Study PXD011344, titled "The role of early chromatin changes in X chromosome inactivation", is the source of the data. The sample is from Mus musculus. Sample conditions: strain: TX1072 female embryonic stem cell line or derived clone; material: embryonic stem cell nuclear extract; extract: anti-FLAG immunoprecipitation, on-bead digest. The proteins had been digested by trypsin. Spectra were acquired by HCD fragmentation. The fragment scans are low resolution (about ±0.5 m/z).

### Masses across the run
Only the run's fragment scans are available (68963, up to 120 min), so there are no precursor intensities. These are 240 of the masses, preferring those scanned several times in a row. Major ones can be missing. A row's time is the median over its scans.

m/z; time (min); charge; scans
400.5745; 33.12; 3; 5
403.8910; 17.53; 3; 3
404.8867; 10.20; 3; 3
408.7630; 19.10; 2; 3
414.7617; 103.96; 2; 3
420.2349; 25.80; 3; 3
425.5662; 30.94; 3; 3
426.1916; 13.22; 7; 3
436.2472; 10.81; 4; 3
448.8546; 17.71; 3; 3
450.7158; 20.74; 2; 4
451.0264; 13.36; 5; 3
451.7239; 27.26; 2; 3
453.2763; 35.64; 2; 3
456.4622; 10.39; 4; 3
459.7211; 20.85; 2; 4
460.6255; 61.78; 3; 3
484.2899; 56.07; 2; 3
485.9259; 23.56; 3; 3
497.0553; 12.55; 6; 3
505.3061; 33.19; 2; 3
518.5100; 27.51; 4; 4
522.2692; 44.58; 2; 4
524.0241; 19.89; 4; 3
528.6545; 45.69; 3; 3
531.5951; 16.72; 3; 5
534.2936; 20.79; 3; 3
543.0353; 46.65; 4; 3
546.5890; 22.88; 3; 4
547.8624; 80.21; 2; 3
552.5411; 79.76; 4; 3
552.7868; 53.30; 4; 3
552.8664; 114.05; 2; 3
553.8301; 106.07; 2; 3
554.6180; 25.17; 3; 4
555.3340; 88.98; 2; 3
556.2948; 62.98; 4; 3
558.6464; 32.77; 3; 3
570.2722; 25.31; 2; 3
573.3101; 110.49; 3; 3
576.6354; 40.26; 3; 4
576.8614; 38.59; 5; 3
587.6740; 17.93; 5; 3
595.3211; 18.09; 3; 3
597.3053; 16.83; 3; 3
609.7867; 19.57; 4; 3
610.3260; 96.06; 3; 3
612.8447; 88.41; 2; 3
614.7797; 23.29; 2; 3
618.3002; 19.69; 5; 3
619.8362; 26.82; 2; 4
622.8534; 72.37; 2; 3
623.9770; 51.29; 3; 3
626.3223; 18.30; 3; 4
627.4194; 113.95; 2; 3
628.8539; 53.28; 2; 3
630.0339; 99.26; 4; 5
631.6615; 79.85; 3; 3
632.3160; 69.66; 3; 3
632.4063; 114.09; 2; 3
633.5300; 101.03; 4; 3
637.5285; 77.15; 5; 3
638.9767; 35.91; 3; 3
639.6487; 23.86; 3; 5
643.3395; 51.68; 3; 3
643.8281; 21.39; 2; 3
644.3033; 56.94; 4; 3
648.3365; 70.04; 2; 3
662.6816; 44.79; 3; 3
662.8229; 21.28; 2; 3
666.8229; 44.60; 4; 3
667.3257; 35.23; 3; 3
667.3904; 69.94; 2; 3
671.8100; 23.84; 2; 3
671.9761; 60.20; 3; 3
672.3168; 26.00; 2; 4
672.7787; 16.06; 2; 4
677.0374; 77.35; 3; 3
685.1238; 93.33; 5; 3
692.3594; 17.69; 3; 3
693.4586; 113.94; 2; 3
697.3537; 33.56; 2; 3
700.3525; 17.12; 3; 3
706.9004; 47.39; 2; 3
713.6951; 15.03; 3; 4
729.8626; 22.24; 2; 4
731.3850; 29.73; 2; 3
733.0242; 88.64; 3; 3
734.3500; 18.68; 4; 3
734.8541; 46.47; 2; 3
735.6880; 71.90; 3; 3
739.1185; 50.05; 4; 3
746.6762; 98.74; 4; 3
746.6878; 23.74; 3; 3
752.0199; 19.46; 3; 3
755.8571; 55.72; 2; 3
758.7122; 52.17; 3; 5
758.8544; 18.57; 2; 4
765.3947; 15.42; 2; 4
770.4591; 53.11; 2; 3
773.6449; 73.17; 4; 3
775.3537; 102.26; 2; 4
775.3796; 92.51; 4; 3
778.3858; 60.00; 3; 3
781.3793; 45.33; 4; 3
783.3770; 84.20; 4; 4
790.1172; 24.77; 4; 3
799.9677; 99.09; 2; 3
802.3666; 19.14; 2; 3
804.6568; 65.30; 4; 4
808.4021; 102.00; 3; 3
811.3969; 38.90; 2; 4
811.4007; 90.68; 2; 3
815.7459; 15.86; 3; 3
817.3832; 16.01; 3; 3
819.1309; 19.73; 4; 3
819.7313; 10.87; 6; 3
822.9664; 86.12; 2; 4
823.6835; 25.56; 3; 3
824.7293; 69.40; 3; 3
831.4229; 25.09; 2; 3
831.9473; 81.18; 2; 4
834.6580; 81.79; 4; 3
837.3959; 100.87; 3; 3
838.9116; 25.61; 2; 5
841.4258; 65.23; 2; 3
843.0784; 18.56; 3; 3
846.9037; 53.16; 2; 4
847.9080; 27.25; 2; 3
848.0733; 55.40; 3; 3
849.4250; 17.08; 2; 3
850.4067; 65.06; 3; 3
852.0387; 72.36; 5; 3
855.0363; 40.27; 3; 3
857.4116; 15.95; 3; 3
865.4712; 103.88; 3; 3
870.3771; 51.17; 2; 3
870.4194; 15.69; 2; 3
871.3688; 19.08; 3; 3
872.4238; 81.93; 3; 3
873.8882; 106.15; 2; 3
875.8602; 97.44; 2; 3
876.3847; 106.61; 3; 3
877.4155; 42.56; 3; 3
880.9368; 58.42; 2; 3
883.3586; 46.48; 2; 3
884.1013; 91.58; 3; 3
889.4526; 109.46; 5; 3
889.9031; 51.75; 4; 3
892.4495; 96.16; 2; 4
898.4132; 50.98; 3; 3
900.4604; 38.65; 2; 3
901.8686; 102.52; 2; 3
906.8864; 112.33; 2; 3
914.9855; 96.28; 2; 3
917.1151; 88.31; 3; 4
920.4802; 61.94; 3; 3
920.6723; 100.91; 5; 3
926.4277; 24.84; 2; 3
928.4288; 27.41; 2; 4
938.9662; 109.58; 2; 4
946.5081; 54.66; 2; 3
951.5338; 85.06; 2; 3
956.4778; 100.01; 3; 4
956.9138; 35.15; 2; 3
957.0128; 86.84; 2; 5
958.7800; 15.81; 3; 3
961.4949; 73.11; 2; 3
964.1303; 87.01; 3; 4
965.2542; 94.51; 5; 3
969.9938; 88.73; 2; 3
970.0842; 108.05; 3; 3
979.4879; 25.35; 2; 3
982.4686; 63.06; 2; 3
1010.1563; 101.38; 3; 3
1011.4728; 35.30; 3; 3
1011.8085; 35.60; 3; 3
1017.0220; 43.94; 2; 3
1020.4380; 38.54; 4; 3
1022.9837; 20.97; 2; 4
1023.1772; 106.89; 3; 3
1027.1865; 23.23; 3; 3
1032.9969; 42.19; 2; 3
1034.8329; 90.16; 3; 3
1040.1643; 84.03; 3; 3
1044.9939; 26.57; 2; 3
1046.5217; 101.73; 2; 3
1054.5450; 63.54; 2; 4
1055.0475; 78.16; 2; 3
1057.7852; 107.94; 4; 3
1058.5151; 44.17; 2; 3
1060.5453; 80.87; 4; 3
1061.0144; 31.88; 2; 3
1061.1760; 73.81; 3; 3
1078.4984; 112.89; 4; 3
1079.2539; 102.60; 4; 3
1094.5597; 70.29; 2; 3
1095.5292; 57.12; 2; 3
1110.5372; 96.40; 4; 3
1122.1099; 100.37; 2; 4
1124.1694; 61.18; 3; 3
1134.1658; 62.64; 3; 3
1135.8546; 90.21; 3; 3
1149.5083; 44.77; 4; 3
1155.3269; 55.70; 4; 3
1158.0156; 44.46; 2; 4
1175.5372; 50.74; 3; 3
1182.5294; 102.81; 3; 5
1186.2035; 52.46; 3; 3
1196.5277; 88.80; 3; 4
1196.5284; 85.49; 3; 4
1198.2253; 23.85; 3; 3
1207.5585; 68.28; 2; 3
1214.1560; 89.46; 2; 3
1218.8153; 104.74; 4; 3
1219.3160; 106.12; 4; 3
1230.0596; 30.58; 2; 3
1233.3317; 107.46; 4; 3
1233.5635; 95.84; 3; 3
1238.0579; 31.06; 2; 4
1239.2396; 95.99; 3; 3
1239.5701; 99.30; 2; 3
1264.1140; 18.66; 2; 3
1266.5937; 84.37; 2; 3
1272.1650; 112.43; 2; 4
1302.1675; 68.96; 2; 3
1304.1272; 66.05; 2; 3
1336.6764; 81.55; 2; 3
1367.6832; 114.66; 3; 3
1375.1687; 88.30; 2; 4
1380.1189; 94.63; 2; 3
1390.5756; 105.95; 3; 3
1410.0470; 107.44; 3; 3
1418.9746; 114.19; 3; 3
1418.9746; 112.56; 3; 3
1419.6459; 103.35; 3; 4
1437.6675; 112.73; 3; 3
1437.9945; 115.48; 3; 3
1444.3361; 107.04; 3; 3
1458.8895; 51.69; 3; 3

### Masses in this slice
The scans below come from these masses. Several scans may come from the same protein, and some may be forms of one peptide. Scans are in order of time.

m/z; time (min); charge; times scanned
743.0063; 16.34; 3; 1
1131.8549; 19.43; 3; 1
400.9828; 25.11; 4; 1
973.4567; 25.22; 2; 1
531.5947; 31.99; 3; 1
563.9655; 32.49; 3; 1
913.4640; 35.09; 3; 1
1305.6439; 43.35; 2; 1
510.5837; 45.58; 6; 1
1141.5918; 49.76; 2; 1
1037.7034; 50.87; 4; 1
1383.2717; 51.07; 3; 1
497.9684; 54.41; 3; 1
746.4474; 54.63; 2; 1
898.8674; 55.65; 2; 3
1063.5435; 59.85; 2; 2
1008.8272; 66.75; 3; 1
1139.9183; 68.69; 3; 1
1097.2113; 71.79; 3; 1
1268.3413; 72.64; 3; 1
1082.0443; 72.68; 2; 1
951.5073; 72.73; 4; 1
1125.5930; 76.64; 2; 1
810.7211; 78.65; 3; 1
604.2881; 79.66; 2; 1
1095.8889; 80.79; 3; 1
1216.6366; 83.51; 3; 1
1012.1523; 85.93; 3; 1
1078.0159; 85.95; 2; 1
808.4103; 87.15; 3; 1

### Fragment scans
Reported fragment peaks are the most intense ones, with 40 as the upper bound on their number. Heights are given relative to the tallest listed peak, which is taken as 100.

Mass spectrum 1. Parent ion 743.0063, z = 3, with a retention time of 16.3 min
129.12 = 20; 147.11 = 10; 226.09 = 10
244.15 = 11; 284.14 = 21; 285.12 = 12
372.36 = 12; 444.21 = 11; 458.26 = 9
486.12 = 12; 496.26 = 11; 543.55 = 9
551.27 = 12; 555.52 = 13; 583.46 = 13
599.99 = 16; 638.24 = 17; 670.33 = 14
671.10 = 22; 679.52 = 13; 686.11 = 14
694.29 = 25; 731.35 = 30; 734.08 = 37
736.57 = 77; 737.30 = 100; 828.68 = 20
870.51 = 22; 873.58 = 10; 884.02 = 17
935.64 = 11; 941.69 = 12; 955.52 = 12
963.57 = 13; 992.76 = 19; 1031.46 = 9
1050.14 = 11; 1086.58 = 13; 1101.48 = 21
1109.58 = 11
Fragment annotation:
737.30 → p-H2O+++
870.51 → y8
284.14 → y2
129.12 → y1-H2O
992.76 → y19++
884.02 → y17++
679.52 → b13++ or y6-NH3
555.52 → y11++
583.46 → y5
963.57 → b19-H2O++
941.69 → y9
1050.14 → y20++
1109.58 → y11
244.15 → b2
496.26 → y4
444.21 → b4-NH3
935.64 → y18++
226.09 → b2-H2O
147.11 → y1
What it could be:
  QDNCGDSRLEPAASSLSPDHK, probability 99%
Protein: PALM2-AKAP2 fusion protein (Pakap, O54931)

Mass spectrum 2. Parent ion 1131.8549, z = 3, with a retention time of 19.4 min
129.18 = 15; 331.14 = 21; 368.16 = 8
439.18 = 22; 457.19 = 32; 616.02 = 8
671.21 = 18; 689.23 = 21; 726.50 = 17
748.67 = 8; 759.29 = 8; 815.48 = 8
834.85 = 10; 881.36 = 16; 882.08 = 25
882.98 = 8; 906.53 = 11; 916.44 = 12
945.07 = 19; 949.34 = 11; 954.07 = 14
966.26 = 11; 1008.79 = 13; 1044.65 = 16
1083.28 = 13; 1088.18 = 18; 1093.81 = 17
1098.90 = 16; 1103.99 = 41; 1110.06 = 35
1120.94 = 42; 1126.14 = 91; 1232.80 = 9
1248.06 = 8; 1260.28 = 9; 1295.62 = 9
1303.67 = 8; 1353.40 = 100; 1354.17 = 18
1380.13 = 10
Fragment annotation:
1353.40 → y28++
1126.14 → p-H2O+++
457.19 → b4
439.18 → b4-H2O
331.14 → y3
689.23 → b6
945.07 → y19++
1088.18 → y23++
671.21 → b6-H2O
1044.65 → y22++ or b22++
1008.79 → y21++
916.44 → y18++
949.34 → b20-H2O++
1260.28 → y26++
1303.67 → y27++
368.16 → b3-H2O
What it could be:
  EQKAPC[Dioxidation]VSESQSAGAGPANAATQGKEGPYSEPSK, probability 40%
Protein: PALM2-AKAP2 fusion protein (Pakap, O54931), if the peptide is right

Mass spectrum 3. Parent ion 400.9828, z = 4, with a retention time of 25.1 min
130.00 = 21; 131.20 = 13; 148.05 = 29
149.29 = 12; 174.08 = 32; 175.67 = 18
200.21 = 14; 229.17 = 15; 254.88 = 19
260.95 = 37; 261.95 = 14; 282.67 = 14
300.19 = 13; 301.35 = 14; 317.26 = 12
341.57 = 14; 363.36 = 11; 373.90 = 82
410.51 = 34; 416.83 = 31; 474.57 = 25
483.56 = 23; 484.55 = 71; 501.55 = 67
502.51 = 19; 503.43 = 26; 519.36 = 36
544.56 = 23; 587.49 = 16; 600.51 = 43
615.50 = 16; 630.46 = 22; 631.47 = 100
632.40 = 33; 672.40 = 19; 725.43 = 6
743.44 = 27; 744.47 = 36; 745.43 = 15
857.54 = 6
Fragment annotation:
631.47 → y5
744.47 → y6
632.40 → y5 13C
743.44 → b7
544.56 → y4
615.50 → y10++
745.43 → y6 13C
363.36 → b7-H2O++
857.54 → y7
725.43 → b7-H2O
What it could be:
  LAGEKDELLSQIRK via the M+1 peak, probability 80%
Protein: Leucine-rich repeat flightless-interacting protein 2 (Lrrfip2, Q91WK0), if the peptide is right

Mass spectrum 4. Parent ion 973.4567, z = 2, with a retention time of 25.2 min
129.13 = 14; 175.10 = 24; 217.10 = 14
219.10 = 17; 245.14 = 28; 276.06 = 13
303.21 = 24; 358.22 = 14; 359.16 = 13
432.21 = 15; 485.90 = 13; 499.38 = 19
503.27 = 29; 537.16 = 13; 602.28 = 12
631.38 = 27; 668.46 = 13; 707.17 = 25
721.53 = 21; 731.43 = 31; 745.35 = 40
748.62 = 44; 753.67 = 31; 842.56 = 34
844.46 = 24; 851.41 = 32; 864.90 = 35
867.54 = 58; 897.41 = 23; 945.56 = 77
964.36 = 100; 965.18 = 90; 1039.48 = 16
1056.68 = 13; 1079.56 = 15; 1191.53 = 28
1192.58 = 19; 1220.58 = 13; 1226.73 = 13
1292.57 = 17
Fragment annotation:
867.54 → y8
864.90 → b15++
842.56 → y15-H2O++
851.41 → y15++
245.14 → b2
721.53 → y13++
1079.56 → b9
129.13 → y1-H2O
358.22 → b3
217.10 → a2
1226.73 → y11
What it could be:
  IMLFTNEDDPHGRDSAK, probability 90%
Protein: X-ray repair cross-complementing protein 6 (Xrcc6, P23475)

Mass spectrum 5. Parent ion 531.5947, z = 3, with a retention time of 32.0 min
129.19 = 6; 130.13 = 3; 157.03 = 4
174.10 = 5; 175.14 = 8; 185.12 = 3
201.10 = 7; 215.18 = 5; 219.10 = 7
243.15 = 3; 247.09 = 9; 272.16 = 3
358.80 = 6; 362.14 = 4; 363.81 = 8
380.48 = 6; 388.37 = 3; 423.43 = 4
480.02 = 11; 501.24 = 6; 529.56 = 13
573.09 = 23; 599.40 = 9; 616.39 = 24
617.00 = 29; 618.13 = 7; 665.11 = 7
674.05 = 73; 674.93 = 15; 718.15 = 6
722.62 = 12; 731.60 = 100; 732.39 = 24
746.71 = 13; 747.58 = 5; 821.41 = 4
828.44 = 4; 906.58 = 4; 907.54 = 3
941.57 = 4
Fragment annotation:
731.60 → y13++
674.05 → y12++
616.39 → y11++
573.09 → y10++
529.56 → y9++
722.62 → y13-H2O++
480.02 → y8++
247.09 → b2
175.14 → y1
219.10 → a2
358.80 → y6++
157.03 → y1-H2O
828.44 → y7-NH3
423.43 → y7++
362.14 → b3
272.16 → y2-NH3
388.37 → y3
What it could be:
  MDDSSVLEATRVNR, probability 99%
Protein: a variant or close relative of PALM2-AKAP2 fusion protein (Pakap, O54931)

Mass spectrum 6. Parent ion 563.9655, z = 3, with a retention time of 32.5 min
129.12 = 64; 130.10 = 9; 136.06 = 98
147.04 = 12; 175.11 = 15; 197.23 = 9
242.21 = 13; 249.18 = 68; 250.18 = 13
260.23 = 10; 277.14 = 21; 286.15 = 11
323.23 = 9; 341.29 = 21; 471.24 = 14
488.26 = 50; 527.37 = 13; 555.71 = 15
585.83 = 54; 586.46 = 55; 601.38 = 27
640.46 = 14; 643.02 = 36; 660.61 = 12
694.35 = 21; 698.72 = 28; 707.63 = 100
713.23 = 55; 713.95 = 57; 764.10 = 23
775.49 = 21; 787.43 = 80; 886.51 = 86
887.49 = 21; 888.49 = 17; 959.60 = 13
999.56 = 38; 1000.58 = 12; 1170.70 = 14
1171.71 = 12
Fragment annotation:
707.63 → y12++
136.06 → imm. Y
249.18 → a2
129.12 → y1-H2O
713.23 → b6-H2O
585.83 → y10++
643.02 → y11++
764.10 → y13++
277.14 → b2
775.49 → y6
471.24 → y8-H2O++
1170.70 → y10
242.21 → y2-H2O
527.37 → y4-H2O
959.60 → y8
147.04 → y1
1171.71 → y10 13C
260.23 → y2
What it could be:
  YLENPNALTERELK, probability 99%
Protein: KN motif and ankyrin repeat domain-containing protein 2 (Kank2, Q8BX02)

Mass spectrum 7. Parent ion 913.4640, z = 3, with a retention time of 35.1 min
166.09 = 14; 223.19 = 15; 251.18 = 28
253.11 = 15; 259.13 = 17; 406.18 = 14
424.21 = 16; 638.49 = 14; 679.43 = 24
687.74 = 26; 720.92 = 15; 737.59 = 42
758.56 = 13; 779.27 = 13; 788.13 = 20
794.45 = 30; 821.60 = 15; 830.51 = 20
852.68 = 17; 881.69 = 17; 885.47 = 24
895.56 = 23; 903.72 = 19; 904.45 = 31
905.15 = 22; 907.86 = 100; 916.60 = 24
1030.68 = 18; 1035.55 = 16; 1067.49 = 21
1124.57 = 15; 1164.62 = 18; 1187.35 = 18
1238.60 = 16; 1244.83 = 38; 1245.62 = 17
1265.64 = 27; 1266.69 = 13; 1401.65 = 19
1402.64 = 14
Fragment annotation:
907.86 → p-H2O+++
737.59 → b13++
1244.83 → y22++
794.45 → y7
251.18 → b2
1265.64 → y11
687.74 → b12++ or b18+++
916.60 → b16++
885.47 → b8-H2O
679.43 → y6
788.13 → b14++
830.51 → y22+++
1187.35 → y21++
1164.62 → y10
1030.68 → b18++
852.68 → b15++
1035.55 → y9
223.19 → a2 or y4++
638.49 → b11++
1266.69 → y11 13C
What it could be:
  HLDGIEHTKEDVVTEQIDFSAARK, probability 99%
Protein: PALM2-AKAP2 fusion protein (Pakap, O54931)

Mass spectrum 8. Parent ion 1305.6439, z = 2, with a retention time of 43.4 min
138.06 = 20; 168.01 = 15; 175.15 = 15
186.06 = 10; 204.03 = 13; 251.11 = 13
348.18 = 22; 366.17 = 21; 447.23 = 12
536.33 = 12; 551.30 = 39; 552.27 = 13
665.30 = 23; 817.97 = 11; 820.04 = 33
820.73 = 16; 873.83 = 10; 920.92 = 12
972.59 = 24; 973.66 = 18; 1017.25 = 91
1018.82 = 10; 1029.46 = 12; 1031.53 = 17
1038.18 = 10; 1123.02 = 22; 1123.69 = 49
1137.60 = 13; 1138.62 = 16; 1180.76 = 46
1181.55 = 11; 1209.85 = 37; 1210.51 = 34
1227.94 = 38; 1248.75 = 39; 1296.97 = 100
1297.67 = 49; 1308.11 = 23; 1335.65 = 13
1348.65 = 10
Relative to scan 7, the neutral mass is about 128.10 Da lighter. The peaks in common include that scan's b2. Moved by the same mass, divided by the ion's charge: scan 7's y6 to 551.30 (y5 here), y11 to 1137.60 (y10 here), y21++ to 1123.02 (y20++ here), y22++ to 1180.76 (y21++ here).
Fragment annotation:
1296.97 → p-H2O++
1180.76 → y21++
551.30 → y5
665.30 → b6
348.18 → b3-H2O
1123.02 → y20++
366.17 → b3
1031.53 → b9
175.15 → y1
1335.65 → y12
1137.60 → y10
251.11 → b2
552.27 → y5 13C
536.33 → b5
1038.18 → y18++
What it could be:
  HLDGIEHTKEDVVTEQIDFSAAR, probability 90%
Protein: PALM2-AKAP2 fusion protein (Pakap, O54931)

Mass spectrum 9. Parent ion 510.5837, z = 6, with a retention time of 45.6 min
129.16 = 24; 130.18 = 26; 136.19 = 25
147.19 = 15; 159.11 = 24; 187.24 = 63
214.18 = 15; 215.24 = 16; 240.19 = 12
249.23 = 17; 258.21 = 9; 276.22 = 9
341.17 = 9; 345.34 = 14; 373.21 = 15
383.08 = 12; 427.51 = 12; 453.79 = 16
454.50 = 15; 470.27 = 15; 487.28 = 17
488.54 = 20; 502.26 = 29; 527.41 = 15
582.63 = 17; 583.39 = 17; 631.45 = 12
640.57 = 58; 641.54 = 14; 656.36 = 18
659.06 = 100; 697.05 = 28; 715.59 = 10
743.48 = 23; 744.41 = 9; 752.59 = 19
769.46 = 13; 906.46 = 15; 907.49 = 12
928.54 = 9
Fragment annotation:
659.06 → y16-H2O+++
187.24 → b2++
640.57 → y10++
697.05 → y11++
130.18 → y1-NH3
129.16 → y1-H2O
159.11 → imm. W
656.36 → y5
487.28 → b3
453.79 → y7++
470.27 → b3-NH3
147.19 → y1
527.41 → y4
373.21 → b2
906.46 → y7
769.46 → y6
What it could be:
  WWNPPQEKTIEEQLDEEHLESHRK, probability 99%
Protein: PALM2-AKAP2 fusion protein (Pakap, O54931)

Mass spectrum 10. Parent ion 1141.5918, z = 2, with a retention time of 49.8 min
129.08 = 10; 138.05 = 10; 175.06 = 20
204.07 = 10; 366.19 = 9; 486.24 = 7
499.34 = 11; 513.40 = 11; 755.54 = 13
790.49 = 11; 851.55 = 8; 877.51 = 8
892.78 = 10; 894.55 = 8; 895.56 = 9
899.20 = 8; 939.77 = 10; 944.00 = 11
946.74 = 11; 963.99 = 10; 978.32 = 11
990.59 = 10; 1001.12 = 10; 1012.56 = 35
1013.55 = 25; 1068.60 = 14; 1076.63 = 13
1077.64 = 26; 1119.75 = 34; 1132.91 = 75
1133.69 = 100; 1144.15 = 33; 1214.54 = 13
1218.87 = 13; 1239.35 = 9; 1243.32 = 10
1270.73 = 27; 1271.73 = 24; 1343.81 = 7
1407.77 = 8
Fragment annotation:
1132.91 → p-H2O++
1012.56 → y8
1270.73 → b11
1013.55 → y8 13C
1271.73 → b11 13C
175.06 → y1
1068.60 → b9
755.54 → b6
1214.54 → y10
513.40 → b4
129.08 → a1
939.77 → b8
366.19 → b3-H2O
1343.81 → y11
What it could be:
  RVKEIEAIESDSFVQQTFR, probability 90%
Protein: Serine/Arginine-related protein 53 (Rsrc1, Q9DBU6)

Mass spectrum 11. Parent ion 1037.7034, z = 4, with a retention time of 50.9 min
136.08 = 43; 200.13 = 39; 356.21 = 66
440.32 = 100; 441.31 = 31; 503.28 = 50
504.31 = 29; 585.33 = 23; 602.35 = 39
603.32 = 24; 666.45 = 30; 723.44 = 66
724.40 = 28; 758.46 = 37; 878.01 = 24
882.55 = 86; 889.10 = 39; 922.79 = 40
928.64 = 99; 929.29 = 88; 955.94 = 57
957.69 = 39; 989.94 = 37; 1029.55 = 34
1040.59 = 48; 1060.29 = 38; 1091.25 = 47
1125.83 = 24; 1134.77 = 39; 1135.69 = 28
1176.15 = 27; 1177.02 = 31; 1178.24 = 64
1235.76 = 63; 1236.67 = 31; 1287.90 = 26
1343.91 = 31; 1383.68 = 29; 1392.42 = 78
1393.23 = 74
Fragment annotation:
440.32 → y4
928.64 → y26+++
1392.42 → y26++
723.44 → y7
356.21 → b3
1178.24 → y22++
1235.76 → y23++ or b24++
503.28 → b4
1040.59 → y19++
1091.25 → y20++
136.08 → imm. Y
200.13 → a2
957.69 → y27+++
602.35 → b5
1134.77 → y21++
758.46 → b7
441.31 → y4 13C
1343.91 → y25++
666.45 → y6
724.40 → y7 13C
585.33 → b5-NH3
What it could be:
  NLQFVGVNGGYESPSEDSSTAENSEHESTENEGPEPPAR, probability 90%
Protein: KN motif and ankyrin repeat domain-containing protein 2 (Kank2, Q8BX02)

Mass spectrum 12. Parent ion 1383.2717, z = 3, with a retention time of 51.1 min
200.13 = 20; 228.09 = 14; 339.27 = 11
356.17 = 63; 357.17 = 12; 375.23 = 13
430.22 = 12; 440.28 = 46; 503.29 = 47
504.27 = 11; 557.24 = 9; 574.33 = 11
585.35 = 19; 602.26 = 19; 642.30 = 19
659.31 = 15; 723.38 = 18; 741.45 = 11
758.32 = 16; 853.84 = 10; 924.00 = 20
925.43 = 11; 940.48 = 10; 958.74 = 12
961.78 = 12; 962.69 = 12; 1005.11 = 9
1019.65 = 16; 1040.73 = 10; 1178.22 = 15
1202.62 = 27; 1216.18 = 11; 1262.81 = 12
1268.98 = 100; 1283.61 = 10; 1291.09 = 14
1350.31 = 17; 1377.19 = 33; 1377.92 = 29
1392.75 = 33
Same neutral mass as scan 11, in a different charge state and at about the same time. Recurring here: that scan's b3, b4, b5, b7, y4, y7, y19++ and y22++.
Fragment annotation:
356.17 → b3
503.29 → b4
440.28 → y4
1377.19 → p-H2O+++
200.13 → a2
585.35 → b5-NH3
642.30 → b6-NH3 or y12++
602.26 → b5
723.38 → y7
758.32 → b7
1178.22 → y22++
659.31 → b6
228.09 → b2
1291.09 → b25-H2O++ or y24-H2O++
357.17 → b3 13C
504.27 → b4 13C
741.45 → b7-NH3
574.33 → a5
1216.18 → y35+++
1040.73 → y19++
1283.61 → y12
940.48 → y17++
1005.11 → y18++
What it could be:
  NLQFVGVNGGYESPSEDSSTAENSEHESTENEGPEPPAR, probability 90%
Protein: KN motif and ankyrin repeat domain-containing protein 2 (Kank2, Q8BX02)

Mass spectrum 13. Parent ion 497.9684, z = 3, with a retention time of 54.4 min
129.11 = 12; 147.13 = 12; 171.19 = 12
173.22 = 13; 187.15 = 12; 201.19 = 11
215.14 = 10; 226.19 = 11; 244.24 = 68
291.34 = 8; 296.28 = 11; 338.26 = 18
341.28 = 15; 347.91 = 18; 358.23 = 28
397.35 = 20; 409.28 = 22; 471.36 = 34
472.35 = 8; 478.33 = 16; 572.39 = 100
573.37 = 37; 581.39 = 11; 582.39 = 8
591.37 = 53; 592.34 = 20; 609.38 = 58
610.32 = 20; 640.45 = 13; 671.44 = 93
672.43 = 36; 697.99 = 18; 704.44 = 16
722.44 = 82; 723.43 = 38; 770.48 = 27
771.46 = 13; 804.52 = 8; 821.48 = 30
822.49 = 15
Fragment annotation:
572.39 → y5
671.44 → y6
722.44 → b7
244.24 → y2
609.38 → b6
591.37 → b6-H2O
723.43 → b7 13C
573.37 → y5 13C
672.43 → y6 13C
471.36 → y4
821.48 → b8
358.23 → y3
770.48 → y7
409.28 → b4
610.32 → b6 13C
592.34 → b6-H2O 13C
338.26 → b3
478.33 → b5-H2O
704.44 → b7-H2O
822.49 → b8 13C
771.46 → y7 13C
173.22 → a2
129.11 → y1-H2O
147.13 → y1
581.39 → a6
201.19 → b2
226.19 → y2-H2O
472.35 → y4 13C
What it could be:
  SLHASLLVVTLNPK, probability 99%
Protein: Growth/differentiation factor 3 (Gdf3, Q07104)

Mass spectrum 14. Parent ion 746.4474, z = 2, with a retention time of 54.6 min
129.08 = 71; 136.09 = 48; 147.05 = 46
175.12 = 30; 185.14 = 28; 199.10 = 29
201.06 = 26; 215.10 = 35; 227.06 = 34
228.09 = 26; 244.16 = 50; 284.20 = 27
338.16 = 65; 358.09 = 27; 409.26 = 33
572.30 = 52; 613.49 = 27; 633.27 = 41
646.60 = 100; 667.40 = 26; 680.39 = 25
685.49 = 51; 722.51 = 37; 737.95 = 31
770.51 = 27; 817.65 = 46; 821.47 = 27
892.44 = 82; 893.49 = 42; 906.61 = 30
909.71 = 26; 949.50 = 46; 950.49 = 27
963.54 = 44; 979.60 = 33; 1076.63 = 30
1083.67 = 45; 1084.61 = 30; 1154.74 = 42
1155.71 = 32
Same neutral mass as scan 13, in a different charge state and at about the same time. The peaks in common include scan 13's b4, b7, b8, y1, y2, y3, y5 and y7.
Fragment annotation:
646.60 → y12++
129.08 → y1-H2O
338.16 → b3
572.30 → y5
244.16 → y2
147.05 → y1
1083.67 → y10
1154.74 → y11
722.51 → b7
409.26 → b4
1155.71 → y11 13C
1084.61 → y10 13C
770.51 → y7
821.47 → b8
358.09 → y3
201.06 → b2
What it could be:
  SLHASLLVVTLNPK, probability 99%
Protein: Growth/differentiation factor 3 (Gdf3, Q07104)

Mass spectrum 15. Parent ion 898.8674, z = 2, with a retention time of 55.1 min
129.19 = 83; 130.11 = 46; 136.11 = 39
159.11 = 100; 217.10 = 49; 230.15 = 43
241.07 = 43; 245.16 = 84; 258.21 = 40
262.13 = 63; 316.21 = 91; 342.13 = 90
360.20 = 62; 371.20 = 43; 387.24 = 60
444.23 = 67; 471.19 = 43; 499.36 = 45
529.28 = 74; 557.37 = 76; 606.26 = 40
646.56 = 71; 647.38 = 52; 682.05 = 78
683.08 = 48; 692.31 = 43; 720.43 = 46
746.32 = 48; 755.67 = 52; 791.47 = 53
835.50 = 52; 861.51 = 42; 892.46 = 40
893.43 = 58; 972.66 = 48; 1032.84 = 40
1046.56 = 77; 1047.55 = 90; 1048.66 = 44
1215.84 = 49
Fragment annotation:
316.21 → b2
557.37 → b5
444.23 → b4
262.13 → y2
387.24 → b3
791.47 → b7
720.43 → b6
892.46 → y7
136.11 → imm. Y
What it could be:
  WEAGIYANQEEEDNE, probability 99%
Protein: PALM2-AKAP2 fusion protein (Pakap, O54931)

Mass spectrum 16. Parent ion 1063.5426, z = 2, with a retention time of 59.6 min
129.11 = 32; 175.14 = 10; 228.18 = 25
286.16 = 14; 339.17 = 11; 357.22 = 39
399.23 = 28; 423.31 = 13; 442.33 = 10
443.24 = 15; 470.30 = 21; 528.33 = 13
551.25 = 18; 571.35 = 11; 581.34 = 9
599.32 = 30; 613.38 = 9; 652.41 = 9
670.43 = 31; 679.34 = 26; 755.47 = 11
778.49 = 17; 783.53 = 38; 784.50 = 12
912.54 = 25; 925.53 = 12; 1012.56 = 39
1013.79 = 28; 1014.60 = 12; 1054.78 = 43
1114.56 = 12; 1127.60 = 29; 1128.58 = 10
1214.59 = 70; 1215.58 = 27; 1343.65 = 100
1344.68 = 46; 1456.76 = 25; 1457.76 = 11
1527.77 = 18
Relative to scan 10, the neutral mass is about 156.10 Da lighter. The peaks in common include that scan's y1, y8, y10 and y11. Moved by the same mass: that scan's b4 to 357.22 (b3 here), b6 to 599.32 (b5 here), b8 to 783.53 (b7 here), b9 to 912.54 (b8 here), b11 to 1114.56 (b10 here).
Fragment annotation:
1343.65 → y11
1214.59 → y10
1344.68 → y11 13C
1054.78 → p-H2O++
357.22 → b3
1012.56 → y8
783.53 → b7
670.43 → b6
599.32 → b5
1127.60 → y9
1215.58 → y10 13C
679.34 → y5
1456.76 → y12
912.54 → b8
228.18 → b2
470.30 → b4
551.25 → y4
1527.77 → y13
778.49 → y6
423.31 → y3
925.53 → y7
1114.56 → b10
784.50 → b7 13C
755.47 → a7
1457.76 → y12 13C
339.17 → b3-H2O
571.35 → a5
442.33 → a4
175.14 → y1
1128.58 → y9 13C
581.34 → b5-H2O
652.41 → b6-H2O
What it could be:
  VKEIEAIESDSFVQQTFR, probability 99%
Protein: Serine/Arginine-related protein 53 (Rsrc1, Q9DBU6)

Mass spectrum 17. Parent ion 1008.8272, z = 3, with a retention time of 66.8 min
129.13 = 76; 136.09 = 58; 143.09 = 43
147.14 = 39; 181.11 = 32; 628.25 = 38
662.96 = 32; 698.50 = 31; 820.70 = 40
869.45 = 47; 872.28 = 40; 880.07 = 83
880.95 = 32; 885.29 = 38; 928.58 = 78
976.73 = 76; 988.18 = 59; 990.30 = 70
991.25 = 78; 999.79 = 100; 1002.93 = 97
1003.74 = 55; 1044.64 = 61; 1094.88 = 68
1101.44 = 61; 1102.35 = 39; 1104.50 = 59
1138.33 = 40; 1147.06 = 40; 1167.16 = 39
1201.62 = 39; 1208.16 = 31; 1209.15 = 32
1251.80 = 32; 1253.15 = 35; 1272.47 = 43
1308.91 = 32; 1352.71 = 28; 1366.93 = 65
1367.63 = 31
Fragment annotation: nothing assigned
What it could be: unknown

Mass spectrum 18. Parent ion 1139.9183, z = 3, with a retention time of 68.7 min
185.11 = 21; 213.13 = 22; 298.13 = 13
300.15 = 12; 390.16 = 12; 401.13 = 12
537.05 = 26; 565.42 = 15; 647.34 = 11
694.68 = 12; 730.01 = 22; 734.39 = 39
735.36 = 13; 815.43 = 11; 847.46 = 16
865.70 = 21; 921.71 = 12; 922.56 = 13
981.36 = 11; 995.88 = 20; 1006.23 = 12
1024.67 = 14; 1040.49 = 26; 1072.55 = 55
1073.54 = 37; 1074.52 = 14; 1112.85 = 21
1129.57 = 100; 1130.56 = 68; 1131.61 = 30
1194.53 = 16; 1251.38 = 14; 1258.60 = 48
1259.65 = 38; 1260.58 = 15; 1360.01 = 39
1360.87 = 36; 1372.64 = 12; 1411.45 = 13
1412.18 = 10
Fragment annotation:
1129.57 → y10
1130.56 → y10 13C
1072.55 → y9
1258.60 → y11
1360.01 → y26++
734.39 → y6
1259.65 → y11 13C
1073.54 → y9 13C
1040.49 → y30+++
537.05 → y9++
730.01 → y13++
213.13 → b2
1112.85 → y22++
185.11 → a2
1194.53 → b11
847.46 → y7
565.42 → y10++
735.36 → y6 13C
1411.45 → y27++
300.15 → b3
390.16 → y3
647.34 → y5
What it could be:
  VLSPAECPQLRPPGAAVATTSLEGPQLSQESQR, probability 90%
Protein: KN motif and ankyrin repeat domain-containing protein 2 (Kank2, Q8BX02)

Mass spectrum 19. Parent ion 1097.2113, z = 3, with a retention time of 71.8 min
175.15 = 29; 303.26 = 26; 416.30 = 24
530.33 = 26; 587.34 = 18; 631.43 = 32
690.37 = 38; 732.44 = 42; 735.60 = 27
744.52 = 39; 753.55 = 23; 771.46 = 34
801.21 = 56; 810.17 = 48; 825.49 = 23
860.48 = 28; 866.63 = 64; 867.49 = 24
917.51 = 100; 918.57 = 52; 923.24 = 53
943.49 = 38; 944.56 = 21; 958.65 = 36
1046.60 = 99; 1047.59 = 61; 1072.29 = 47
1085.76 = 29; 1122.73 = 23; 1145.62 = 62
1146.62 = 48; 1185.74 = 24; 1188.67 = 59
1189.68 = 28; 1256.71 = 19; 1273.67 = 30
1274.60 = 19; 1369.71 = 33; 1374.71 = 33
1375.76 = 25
Fragment annotation:
917.51 → y8
1046.60 → y9
866.63 → b17++
1145.62 → y10
1047.59 → y9 13C
923.24 → b18++
918.57 → y8 13C
1146.62 → y10 13C
810.17 → b16++
732.44 → y6
744.52 → b15-H2O++
943.49 → b9
690.37 → b6
958.65 → b19++
1374.71 → y12
631.43 → y5
1273.67 → y11
175.15 → y1
860.48 → y7
530.33 → y4
303.26 → y2
1375.76 → y12 13C
416.30 → y3
1122.73 → b22++
753.55 → b15++
944.56 → b9 13C
1274.60 → y11 13C
1256.71 → y11-NH3
587.34 → b5
What it could be:
  VREAMCPGVSGEDSSLLLATQVEGQTTNLQR, probability 99%
Protein: Junction plakoglobin (Jup, Q02257)

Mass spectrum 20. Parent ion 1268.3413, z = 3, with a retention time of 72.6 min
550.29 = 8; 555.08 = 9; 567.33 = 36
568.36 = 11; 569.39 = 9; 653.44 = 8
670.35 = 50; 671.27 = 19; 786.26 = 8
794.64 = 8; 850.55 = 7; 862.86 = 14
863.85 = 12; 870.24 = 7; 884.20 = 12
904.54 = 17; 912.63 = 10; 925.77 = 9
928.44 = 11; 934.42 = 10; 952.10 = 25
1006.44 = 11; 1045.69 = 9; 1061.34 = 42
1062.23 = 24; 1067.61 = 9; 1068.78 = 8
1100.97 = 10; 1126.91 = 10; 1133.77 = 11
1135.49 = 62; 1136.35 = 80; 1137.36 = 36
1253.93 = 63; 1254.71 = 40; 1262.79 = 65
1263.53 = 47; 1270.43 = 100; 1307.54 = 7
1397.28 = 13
Fragment annotation:
670.35 → b5
1263.53 → b27++
567.33 → y5
671.27 → b5 13C
884.20 → b18++
568.36 → y5 13C
1006.44 → y10
934.42 → b19++
653.44 → b5-NH3
550.29 → y5-NH3
1307.54 → b28++
850.55 → y8
What it could be:
  RRLEDQAAAPSSGGLGSLTPSAAGSTSSLAGVGLLPPTPR, probability 90%
Protein: KN motif and ankyrin repeat domain-containing protein 2 (Kank2, Q8BX02)

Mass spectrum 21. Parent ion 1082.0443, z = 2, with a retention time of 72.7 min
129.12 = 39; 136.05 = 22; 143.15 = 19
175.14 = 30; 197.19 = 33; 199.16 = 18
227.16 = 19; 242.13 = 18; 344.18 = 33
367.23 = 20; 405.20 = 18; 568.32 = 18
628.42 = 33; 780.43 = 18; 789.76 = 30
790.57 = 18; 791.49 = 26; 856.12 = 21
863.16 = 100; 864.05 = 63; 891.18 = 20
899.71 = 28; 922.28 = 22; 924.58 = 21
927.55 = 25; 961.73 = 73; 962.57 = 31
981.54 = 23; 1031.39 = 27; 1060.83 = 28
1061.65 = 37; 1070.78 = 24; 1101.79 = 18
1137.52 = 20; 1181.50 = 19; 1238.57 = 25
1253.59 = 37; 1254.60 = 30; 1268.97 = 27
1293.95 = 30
Fragment annotation:
863.16 → y14++
961.73 → y16++
789.76 → y13++
175.14 → y1
1137.52 → y9
568.32 → b5-NH3
405.20 → y3
242.13 → b2
780.43 → y6
What it could be:
  KLPVFPTQDEEVMMLTER, probability 90%
Protein: Probable ATP-dependent RNA helicase DDX47 (Ddx47, Q9CWX9)

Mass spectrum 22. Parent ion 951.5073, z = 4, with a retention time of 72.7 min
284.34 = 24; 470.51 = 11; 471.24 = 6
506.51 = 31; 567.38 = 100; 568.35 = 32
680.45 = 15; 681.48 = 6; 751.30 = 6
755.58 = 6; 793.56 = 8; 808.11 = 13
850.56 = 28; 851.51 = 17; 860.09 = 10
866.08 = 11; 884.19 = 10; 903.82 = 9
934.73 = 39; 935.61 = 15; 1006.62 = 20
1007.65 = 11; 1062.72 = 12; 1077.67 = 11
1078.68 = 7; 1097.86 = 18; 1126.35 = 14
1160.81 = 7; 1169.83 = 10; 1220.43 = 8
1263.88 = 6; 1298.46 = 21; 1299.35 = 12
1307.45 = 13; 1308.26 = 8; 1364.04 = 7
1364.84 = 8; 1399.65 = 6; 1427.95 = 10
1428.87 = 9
Same neutral mass as scan 20, at another charge and at about the same time. Recurring here: that scan's b18++, b19++, b27++, b28++, y5, y8 and y10.
Fragment annotation:
567.38 → y5
934.73 → b19++
568.35 → y5 13C
506.51 → b9++
850.56 → y8
284.34 → y5++
1298.46 → b28-H2O++
1006.62 → y10
1097.86 → b23++
680.45 → y6
1126.35 → b24++
1307.45 → b28++
1007.65 → y10 13C
1077.67 → y11
1427.95 → b31++
1169.83 → b25++
884.19 → b18++
793.56 → y7
1220.43 → b26++
1364.84 → y14
1364.04 → b29++
1078.68 → y11 13C
1160.81 → b25-H2O++
1399.65 → b30++
681.48 → y6 13C
755.58 → b15++
471.24 → b8++
751.30 → b24+++
1263.88 → b27++
What it could be:
  RRLEDQAAAPSSGGLGSLTPSAAGSTSSLAGVGLLPPTPR, probability 90%
Protein: KN motif and ankyrin repeat domain-containing protein 2 (Kank2, Q8BX02)

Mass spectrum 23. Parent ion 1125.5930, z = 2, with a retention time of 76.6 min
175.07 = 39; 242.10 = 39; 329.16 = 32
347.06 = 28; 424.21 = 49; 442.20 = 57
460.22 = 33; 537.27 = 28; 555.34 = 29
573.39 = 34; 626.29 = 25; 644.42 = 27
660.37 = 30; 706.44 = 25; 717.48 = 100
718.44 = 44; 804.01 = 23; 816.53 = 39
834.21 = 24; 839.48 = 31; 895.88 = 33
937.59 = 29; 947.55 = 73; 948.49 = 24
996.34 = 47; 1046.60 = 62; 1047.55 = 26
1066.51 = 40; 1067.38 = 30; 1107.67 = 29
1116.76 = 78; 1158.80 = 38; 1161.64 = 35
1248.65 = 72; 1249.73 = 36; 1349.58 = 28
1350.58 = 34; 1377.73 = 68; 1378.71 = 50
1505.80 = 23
Fragment annotation:
717.48 → y6
1116.76 → p-H2O++
947.55 → y8
1248.65 → y11
1377.73 → y12
1046.60 → y9
442.20 → b5-H2O
1378.71 → y12 13C
996.34 → y18++
718.44 → y6 13C
816.53 → y7
242.10 → b3-H2O
175.07 → y1
1249.73 → y11 13C
1161.64 → y10
573.39 → b6
460.22 → b5
895.88 → y16++
329.16 → b4-H2O
839.48 → y15++
660.37 → y5
555.34 → b6-H2O
347.06 → b4
644.42 → b7
1047.55 → y9 13C
626.29 → b7-H2O
948.49 → y8 13C
804.01 → y14++
1505.80 → y13
What it could be:
  STASLLATQESDVMVGPFKLR, probability 99%
Protein: PALM2-AKAP2 fusion protein (Pakap, O54931)

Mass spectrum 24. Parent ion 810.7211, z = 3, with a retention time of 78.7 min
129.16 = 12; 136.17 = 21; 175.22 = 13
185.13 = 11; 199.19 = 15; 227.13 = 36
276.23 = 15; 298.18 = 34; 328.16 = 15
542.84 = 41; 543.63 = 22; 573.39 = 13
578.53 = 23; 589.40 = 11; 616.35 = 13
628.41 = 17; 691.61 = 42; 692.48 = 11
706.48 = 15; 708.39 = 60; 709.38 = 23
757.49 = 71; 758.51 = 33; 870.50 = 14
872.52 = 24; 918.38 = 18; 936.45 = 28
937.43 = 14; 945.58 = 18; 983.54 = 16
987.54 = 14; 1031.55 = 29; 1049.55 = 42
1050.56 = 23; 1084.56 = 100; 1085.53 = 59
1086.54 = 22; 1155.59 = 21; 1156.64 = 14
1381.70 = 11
Fragment annotation:
1084.56 → y10
757.49 → y7
708.39 → b6
1085.53 → y10 13C
1049.55 → b9
691.61 → y13++
542.84 → y10++
227.13 → b2-NH3
758.51 → y7 13C
1031.55 → b9-H2O
936.45 → b8
872.52 → y8
709.38 → b6 13C
578.53 → y11++
1155.59 → y11
918.38 → b8-H2O
276.23 → y2
987.54 → y9
1156.64 → y11 13C
937.43 → b8 13C
175.22 → y1
573.39 → b5
589.40 → y5
1381.70 → y13
What it could be:
  SRSELC[Dioxidation]LDLPEAPDDPAALETR, probability 90%
Protein: KN motif and ankyrin repeat domain-containing protein 2 (Kank2, Q8BX02)

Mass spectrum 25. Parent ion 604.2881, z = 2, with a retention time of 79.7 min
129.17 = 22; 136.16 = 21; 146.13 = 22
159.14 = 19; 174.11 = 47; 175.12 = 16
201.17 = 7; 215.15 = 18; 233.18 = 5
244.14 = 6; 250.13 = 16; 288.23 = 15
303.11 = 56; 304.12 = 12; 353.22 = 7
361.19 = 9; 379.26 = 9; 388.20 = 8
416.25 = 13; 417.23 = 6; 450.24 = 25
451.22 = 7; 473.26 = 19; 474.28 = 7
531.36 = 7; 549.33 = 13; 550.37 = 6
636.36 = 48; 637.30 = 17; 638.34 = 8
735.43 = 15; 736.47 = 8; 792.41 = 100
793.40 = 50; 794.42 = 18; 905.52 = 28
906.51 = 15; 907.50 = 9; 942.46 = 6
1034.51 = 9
Fragment annotation:
792.41 → y8
303.11 → b2
793.40 → y8 13C
636.36 → y6
174.11 → b1
905.52 → y9
450.24 → y4
129.17 → y1-H2O
146.13 → a1
473.26 → b4
637.30 → y6 13C
250.13 → y2
735.43 → y7
906.51 → y9 13C
416.25 → b3
549.33 → y5
379.26 → y3
361.19 → y3-H2O
1034.51 → y10
736.47 → y7 13C
388.20 → a3
474.28 → b4 13C
451.22 → y4 13C
531.36 → y5-H2O
550.37 → y5 13C
233.18 → y2-NH3
What it could be:
  [Acetyl]-MEIGVSVAECK, probability 99%
Protein: PALM2-AKAP2 fusion protein (Pakap, O54931)

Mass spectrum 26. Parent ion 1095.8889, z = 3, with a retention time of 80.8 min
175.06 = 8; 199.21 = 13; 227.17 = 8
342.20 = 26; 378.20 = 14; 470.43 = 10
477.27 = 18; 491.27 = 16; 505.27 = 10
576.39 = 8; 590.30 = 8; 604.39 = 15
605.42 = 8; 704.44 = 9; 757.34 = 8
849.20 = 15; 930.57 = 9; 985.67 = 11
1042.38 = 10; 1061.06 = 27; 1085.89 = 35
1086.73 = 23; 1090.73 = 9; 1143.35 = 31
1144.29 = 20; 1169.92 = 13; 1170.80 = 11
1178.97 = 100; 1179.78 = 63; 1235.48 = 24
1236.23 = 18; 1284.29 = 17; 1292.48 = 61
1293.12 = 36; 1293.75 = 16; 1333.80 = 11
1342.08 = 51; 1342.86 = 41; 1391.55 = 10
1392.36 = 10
Fragment annotation:
1178.97 → y22++
1292.48 → y24++
1342.08 → y25++
1085.89 → y20++
1143.35 → y21++
342.20 → b3
1235.48 → y23++
477.27 → a4
849.20 → y15++
604.39 → b5
199.21 → a2
1391.55 → y26++
505.27 → b4
470.43 → y4 or y8++
1042.38 → y19++
930.57 → b8
227.17 → b2
576.39 → a5
175.06 → y1
605.42 → b5 13C
757.34 → y13++
What it could be:
  LLDYVVNIADSNGNTALHYSVSHANFPVVR, probability 90%
Protein: KN motif and ankyrin repeat domain-containing protein 2 (Kank2, Q8BX02)

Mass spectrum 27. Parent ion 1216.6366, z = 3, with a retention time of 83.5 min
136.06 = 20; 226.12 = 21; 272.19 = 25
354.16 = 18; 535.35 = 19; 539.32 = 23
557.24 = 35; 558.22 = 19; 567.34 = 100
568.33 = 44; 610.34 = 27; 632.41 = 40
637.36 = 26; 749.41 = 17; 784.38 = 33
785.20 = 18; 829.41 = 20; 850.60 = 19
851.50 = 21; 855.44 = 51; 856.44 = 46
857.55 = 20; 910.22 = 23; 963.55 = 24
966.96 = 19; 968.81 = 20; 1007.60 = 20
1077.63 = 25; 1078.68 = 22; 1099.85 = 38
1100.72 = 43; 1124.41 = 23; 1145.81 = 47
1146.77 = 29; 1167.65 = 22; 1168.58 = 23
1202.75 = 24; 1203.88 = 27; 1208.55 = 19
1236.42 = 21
Fragment annotation:
567.34 → y5
855.44 → b8
568.33 → y5 13C
784.38 → b7
272.19 → y2
1077.63 → y11
539.32 → y11++
136.06 → b2++
968.81 → y21++
850.60 → y8
785.20 → b7 13C
749.41 → b16++
What it could be:
  RLEDQAAAPSSGGLGSLTPSAAGSTSSLAGVGLLPPTPR via the M+1 peak, probability 40%
Protein: KN motif and ankyrin repeat domain-containing protein 2 (Kank2, Q8BX02), if the peptide is right

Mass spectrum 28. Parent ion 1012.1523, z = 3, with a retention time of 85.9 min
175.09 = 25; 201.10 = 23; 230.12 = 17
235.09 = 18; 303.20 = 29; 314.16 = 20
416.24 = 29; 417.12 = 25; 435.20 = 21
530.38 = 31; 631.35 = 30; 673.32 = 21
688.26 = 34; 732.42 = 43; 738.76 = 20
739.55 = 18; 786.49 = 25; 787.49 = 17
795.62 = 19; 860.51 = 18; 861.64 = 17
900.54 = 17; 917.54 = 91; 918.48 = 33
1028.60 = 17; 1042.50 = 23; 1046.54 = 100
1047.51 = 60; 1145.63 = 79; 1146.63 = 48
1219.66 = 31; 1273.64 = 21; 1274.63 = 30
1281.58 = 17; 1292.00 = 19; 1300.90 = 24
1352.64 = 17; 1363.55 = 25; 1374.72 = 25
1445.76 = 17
Against scan 19, the neutral mass is about 255.18 Da lighter. Recurring here: scan 19's y5, y6, y7, y8, y9, y10, y11 and y12. Moved by the same mass, divided by the ion's charge: scan 19's b6 to 435.20 (b4 here), b9 to 688.26 (b7 here), b17++ to 738.76 (b15++ here), b18++ to 795.62 (b16++ here).
Fragment annotation:
1046.54 → y9
917.54 → y8
1145.63 → y10
1047.51 → y9 13C
1146.63 → y10 13C
732.42 → y6
688.26 → b7
918.48 → y8 13C
530.38 → y4
631.35 → y5
416.24 → y3
303.20 → y2
786.49 → b16-H2O++
1374.72 → y12
1363.55 → b14
175.09 → y1
1300.90 → y25++
201.10 → b2
673.32 → b14-H2O++
1273.64 → y11
435.20 → b4
314.16 → b3-H2O
738.76 → b15++
795.62 → b16++
860.51 → y7
900.54 → y8-NH3
1352.64 → y26++
1028.60 → y19-H2O++ or y9-H2O
1445.76 → y13
What it could be:
  EAMCPGVSGEDSSLLLATQVEGQTTNLQR, probability 99%
Protein: Junction plakoglobin (Jup, Q02257)

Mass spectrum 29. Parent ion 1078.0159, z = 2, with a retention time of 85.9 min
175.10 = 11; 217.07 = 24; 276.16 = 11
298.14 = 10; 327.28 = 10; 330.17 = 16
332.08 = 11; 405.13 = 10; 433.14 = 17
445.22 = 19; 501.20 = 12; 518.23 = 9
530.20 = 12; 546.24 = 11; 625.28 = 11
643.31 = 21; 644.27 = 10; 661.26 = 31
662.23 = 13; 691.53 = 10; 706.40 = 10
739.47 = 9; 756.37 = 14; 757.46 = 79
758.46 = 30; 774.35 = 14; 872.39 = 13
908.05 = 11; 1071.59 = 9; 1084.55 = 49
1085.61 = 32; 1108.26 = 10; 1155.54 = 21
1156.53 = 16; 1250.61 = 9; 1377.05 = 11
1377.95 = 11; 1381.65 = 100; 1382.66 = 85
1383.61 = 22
Relative to scan 24, the neutral mass is about 275.12 Da lighter. The peaks in common include scan 24's y1, y2, y7, y8, y10, y11, y13 and y13++. Shifted by that mass: scan 24's b6 to 433.14 (b4 here), b8 to 661.26 (b6 here), b9 to 774.35 (b7 here).
Fragment annotation:
1381.65 → y13
1382.66 → y13 13C
757.46 → y7
1084.55 → y10
1085.61 → y10 13C
661.26 → b6
758.46 → y7 13C
217.07 → b2
643.31 → y6-NH3 or b6-H2O
1155.54 → y11
433.14 → b4
330.17 → b3
1156.53 → y11 13C
756.37 → b7-H2O
774.35 → b7
662.23 → b6 13C
872.39 → y8
501.20 → y4-NH3
546.24 → b5
276.16 → y2
175.10 → y1
691.53 → y13++
405.13 → y3 or a4
518.23 → y4
1071.59 → b10
What it could be:
  SELCLDLPEAPDDPAALETR, probability 99%
Protein: KN motif and ankyrin repeat domain-containing protein 2 (Kank2, Q8BX02)

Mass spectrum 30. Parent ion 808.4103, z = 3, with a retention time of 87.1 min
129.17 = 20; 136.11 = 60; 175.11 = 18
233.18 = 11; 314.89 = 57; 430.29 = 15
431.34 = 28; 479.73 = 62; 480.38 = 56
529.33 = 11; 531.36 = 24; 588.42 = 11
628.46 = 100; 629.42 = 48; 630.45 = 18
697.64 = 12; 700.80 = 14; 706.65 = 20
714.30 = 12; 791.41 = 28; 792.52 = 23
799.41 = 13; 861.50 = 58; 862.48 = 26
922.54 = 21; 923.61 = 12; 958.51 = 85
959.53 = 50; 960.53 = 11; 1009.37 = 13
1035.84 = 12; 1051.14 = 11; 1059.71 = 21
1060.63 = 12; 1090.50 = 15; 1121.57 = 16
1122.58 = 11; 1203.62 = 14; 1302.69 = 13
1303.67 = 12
Fragment annotation:
958.51 → y9
479.73 → y9++
136.11 → imm. Y
861.50 → y8
959.53 → y9 13C
431.34 → y8++
862.48 → y8 13C
531.36 → y14+++
129.17 → y1-H2O
1121.57 → y10
1090.50 → b10
430.29 → y4
1203.62 → b11
1302.69 → b12
1303.67 → b12 13C
1122.58 → y10 13C
529.33 → a6
What it could be:
  LGSLADEFKELVYPPGYNPEGK, probability 90%
Protein: X-ray repair cross-complementing protein 6 (Xrcc6, P23475)

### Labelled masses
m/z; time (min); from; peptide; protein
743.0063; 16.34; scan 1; QDNCGDSRLEPAASSLSPDHK; Pakap
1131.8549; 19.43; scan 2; EQKAPC[Dioxidation]VSESQSAGAGPANAATQGKEGPYSEPSK (only a guess); Pakap, if the peptide is right
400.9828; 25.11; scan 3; LAGEKDELLSQIRK via the M+1 peak (uncertain); Lrrfip2, if the peptide is right
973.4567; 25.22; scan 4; IMLFTNEDDPHGRDSAK; Xrcc6
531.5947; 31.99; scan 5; MDDSSVLEATRVNR; a variant or close relative of Pakap
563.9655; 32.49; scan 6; YLENPNALTERELK; Kank2
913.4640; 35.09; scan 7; HLDGIEHTKEDVVTEQIDFSAARK; Pakap
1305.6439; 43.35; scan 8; HLDGIEHTKEDVVTEQIDFSAAR; Pakap
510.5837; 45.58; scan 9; WWNPPQEKTIEEQLDEEHLESHRK; Pakap
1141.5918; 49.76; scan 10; RVKEIEAIESDSFVQQTFR; Rsrc1
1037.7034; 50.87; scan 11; NLQFVGVNGGYESPSEDSSTAENSEHESTENEGPEPPAR; Kank2
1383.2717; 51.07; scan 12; NLQFVGVNGGYESPSEDSSTAENSEHESTENEGPEPPAR; Kank2
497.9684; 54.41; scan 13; SLHASLLVVTLNPK; Gdf3
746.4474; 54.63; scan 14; SLHASLLVVTLNPK; Gdf3
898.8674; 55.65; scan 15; WEAGIYANQEEEDNE; Pakap
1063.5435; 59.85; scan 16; VKEIEAIESDSFVQQTFR; Rsrc1
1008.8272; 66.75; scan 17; not assigned; -
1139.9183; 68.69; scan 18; VLSPAECPQLRPPGAAVATTSLEGPQLSQESQR; Kank2
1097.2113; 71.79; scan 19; VREAMCPGVSGEDSSLLLATQVEGQTTNLQR; Jup
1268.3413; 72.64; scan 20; RRLEDQAAAPSSGGLGSLTPSAAGSTSSLAGVGLLPPTPR; Kank2
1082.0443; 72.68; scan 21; KLPVFPTQDEEVMMLTER; Ddx47
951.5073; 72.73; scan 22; RRLEDQAAAPSSGGLGSLTPSAAGSTSSLAGVGLLPPTPR; Kank2
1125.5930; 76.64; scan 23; STASLLATQESDVMVGPFKLR; Pakap
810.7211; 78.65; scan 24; SRSELC[Dioxidation]LDLPEAPDDPAALETR; Kank2
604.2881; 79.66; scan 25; [Acetyl]-MEIGVSVAECK; Pakap
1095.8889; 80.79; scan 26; LLDYVVNIADSNGNTALHYSVSHANFPVVR; Kank2
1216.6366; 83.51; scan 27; RLEDQAAAPSSGGLGSLTPSAAGSTSSLAGVGLLPPTPR via the M+1 peak (only a guess); Kank2, if the peptide is right
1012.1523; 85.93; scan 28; EAMCPGVSGEDSSLLLATQVEGQTTNLQR; Jup
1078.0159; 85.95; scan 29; SELCLDLPEAPDDPAALETR; Kank2
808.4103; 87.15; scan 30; LGSLADEFKELVYPPGYNPEGK; Xrcc6

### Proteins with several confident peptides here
- Scans 1, 5, 7, 8, 9, 15, 23 and 25: 8 peptides of PALM2-AKAP2 fusion protein (Pakap, O54931) or of its close relatives. Scan 2 may belong here too.
- Scans 4 and 30: 2 peptides of X-ray repair cross-complementing protein 6 (Xrcc6, P23475). These scans cover residues 164-180 and 516-537 of its 608 residues.
- Scans 6, 11, 12, 18, 20, 22, 24, 26 and 29: 7 peptides of KN motif and ankyrin repeat domain-containing protein 2 (Kank2, Q8BX02). These scans cover residues 133-172, 246-267, 491-562, 596-609 and 647-676 of its 843 residues. Scan 27 may belong here too.
- Scans 10 and 16: 2 peptides of Serine/Arginine-related protein 53 (Rsrc1, Q9DBU6). These scans cover residues 228-246 of its 334 residues.
- Scans 19 and 28: 2 peptides of Junction plakoglobin (Jup, Q02257). These scans cover residues 85-115 of its 745 residues.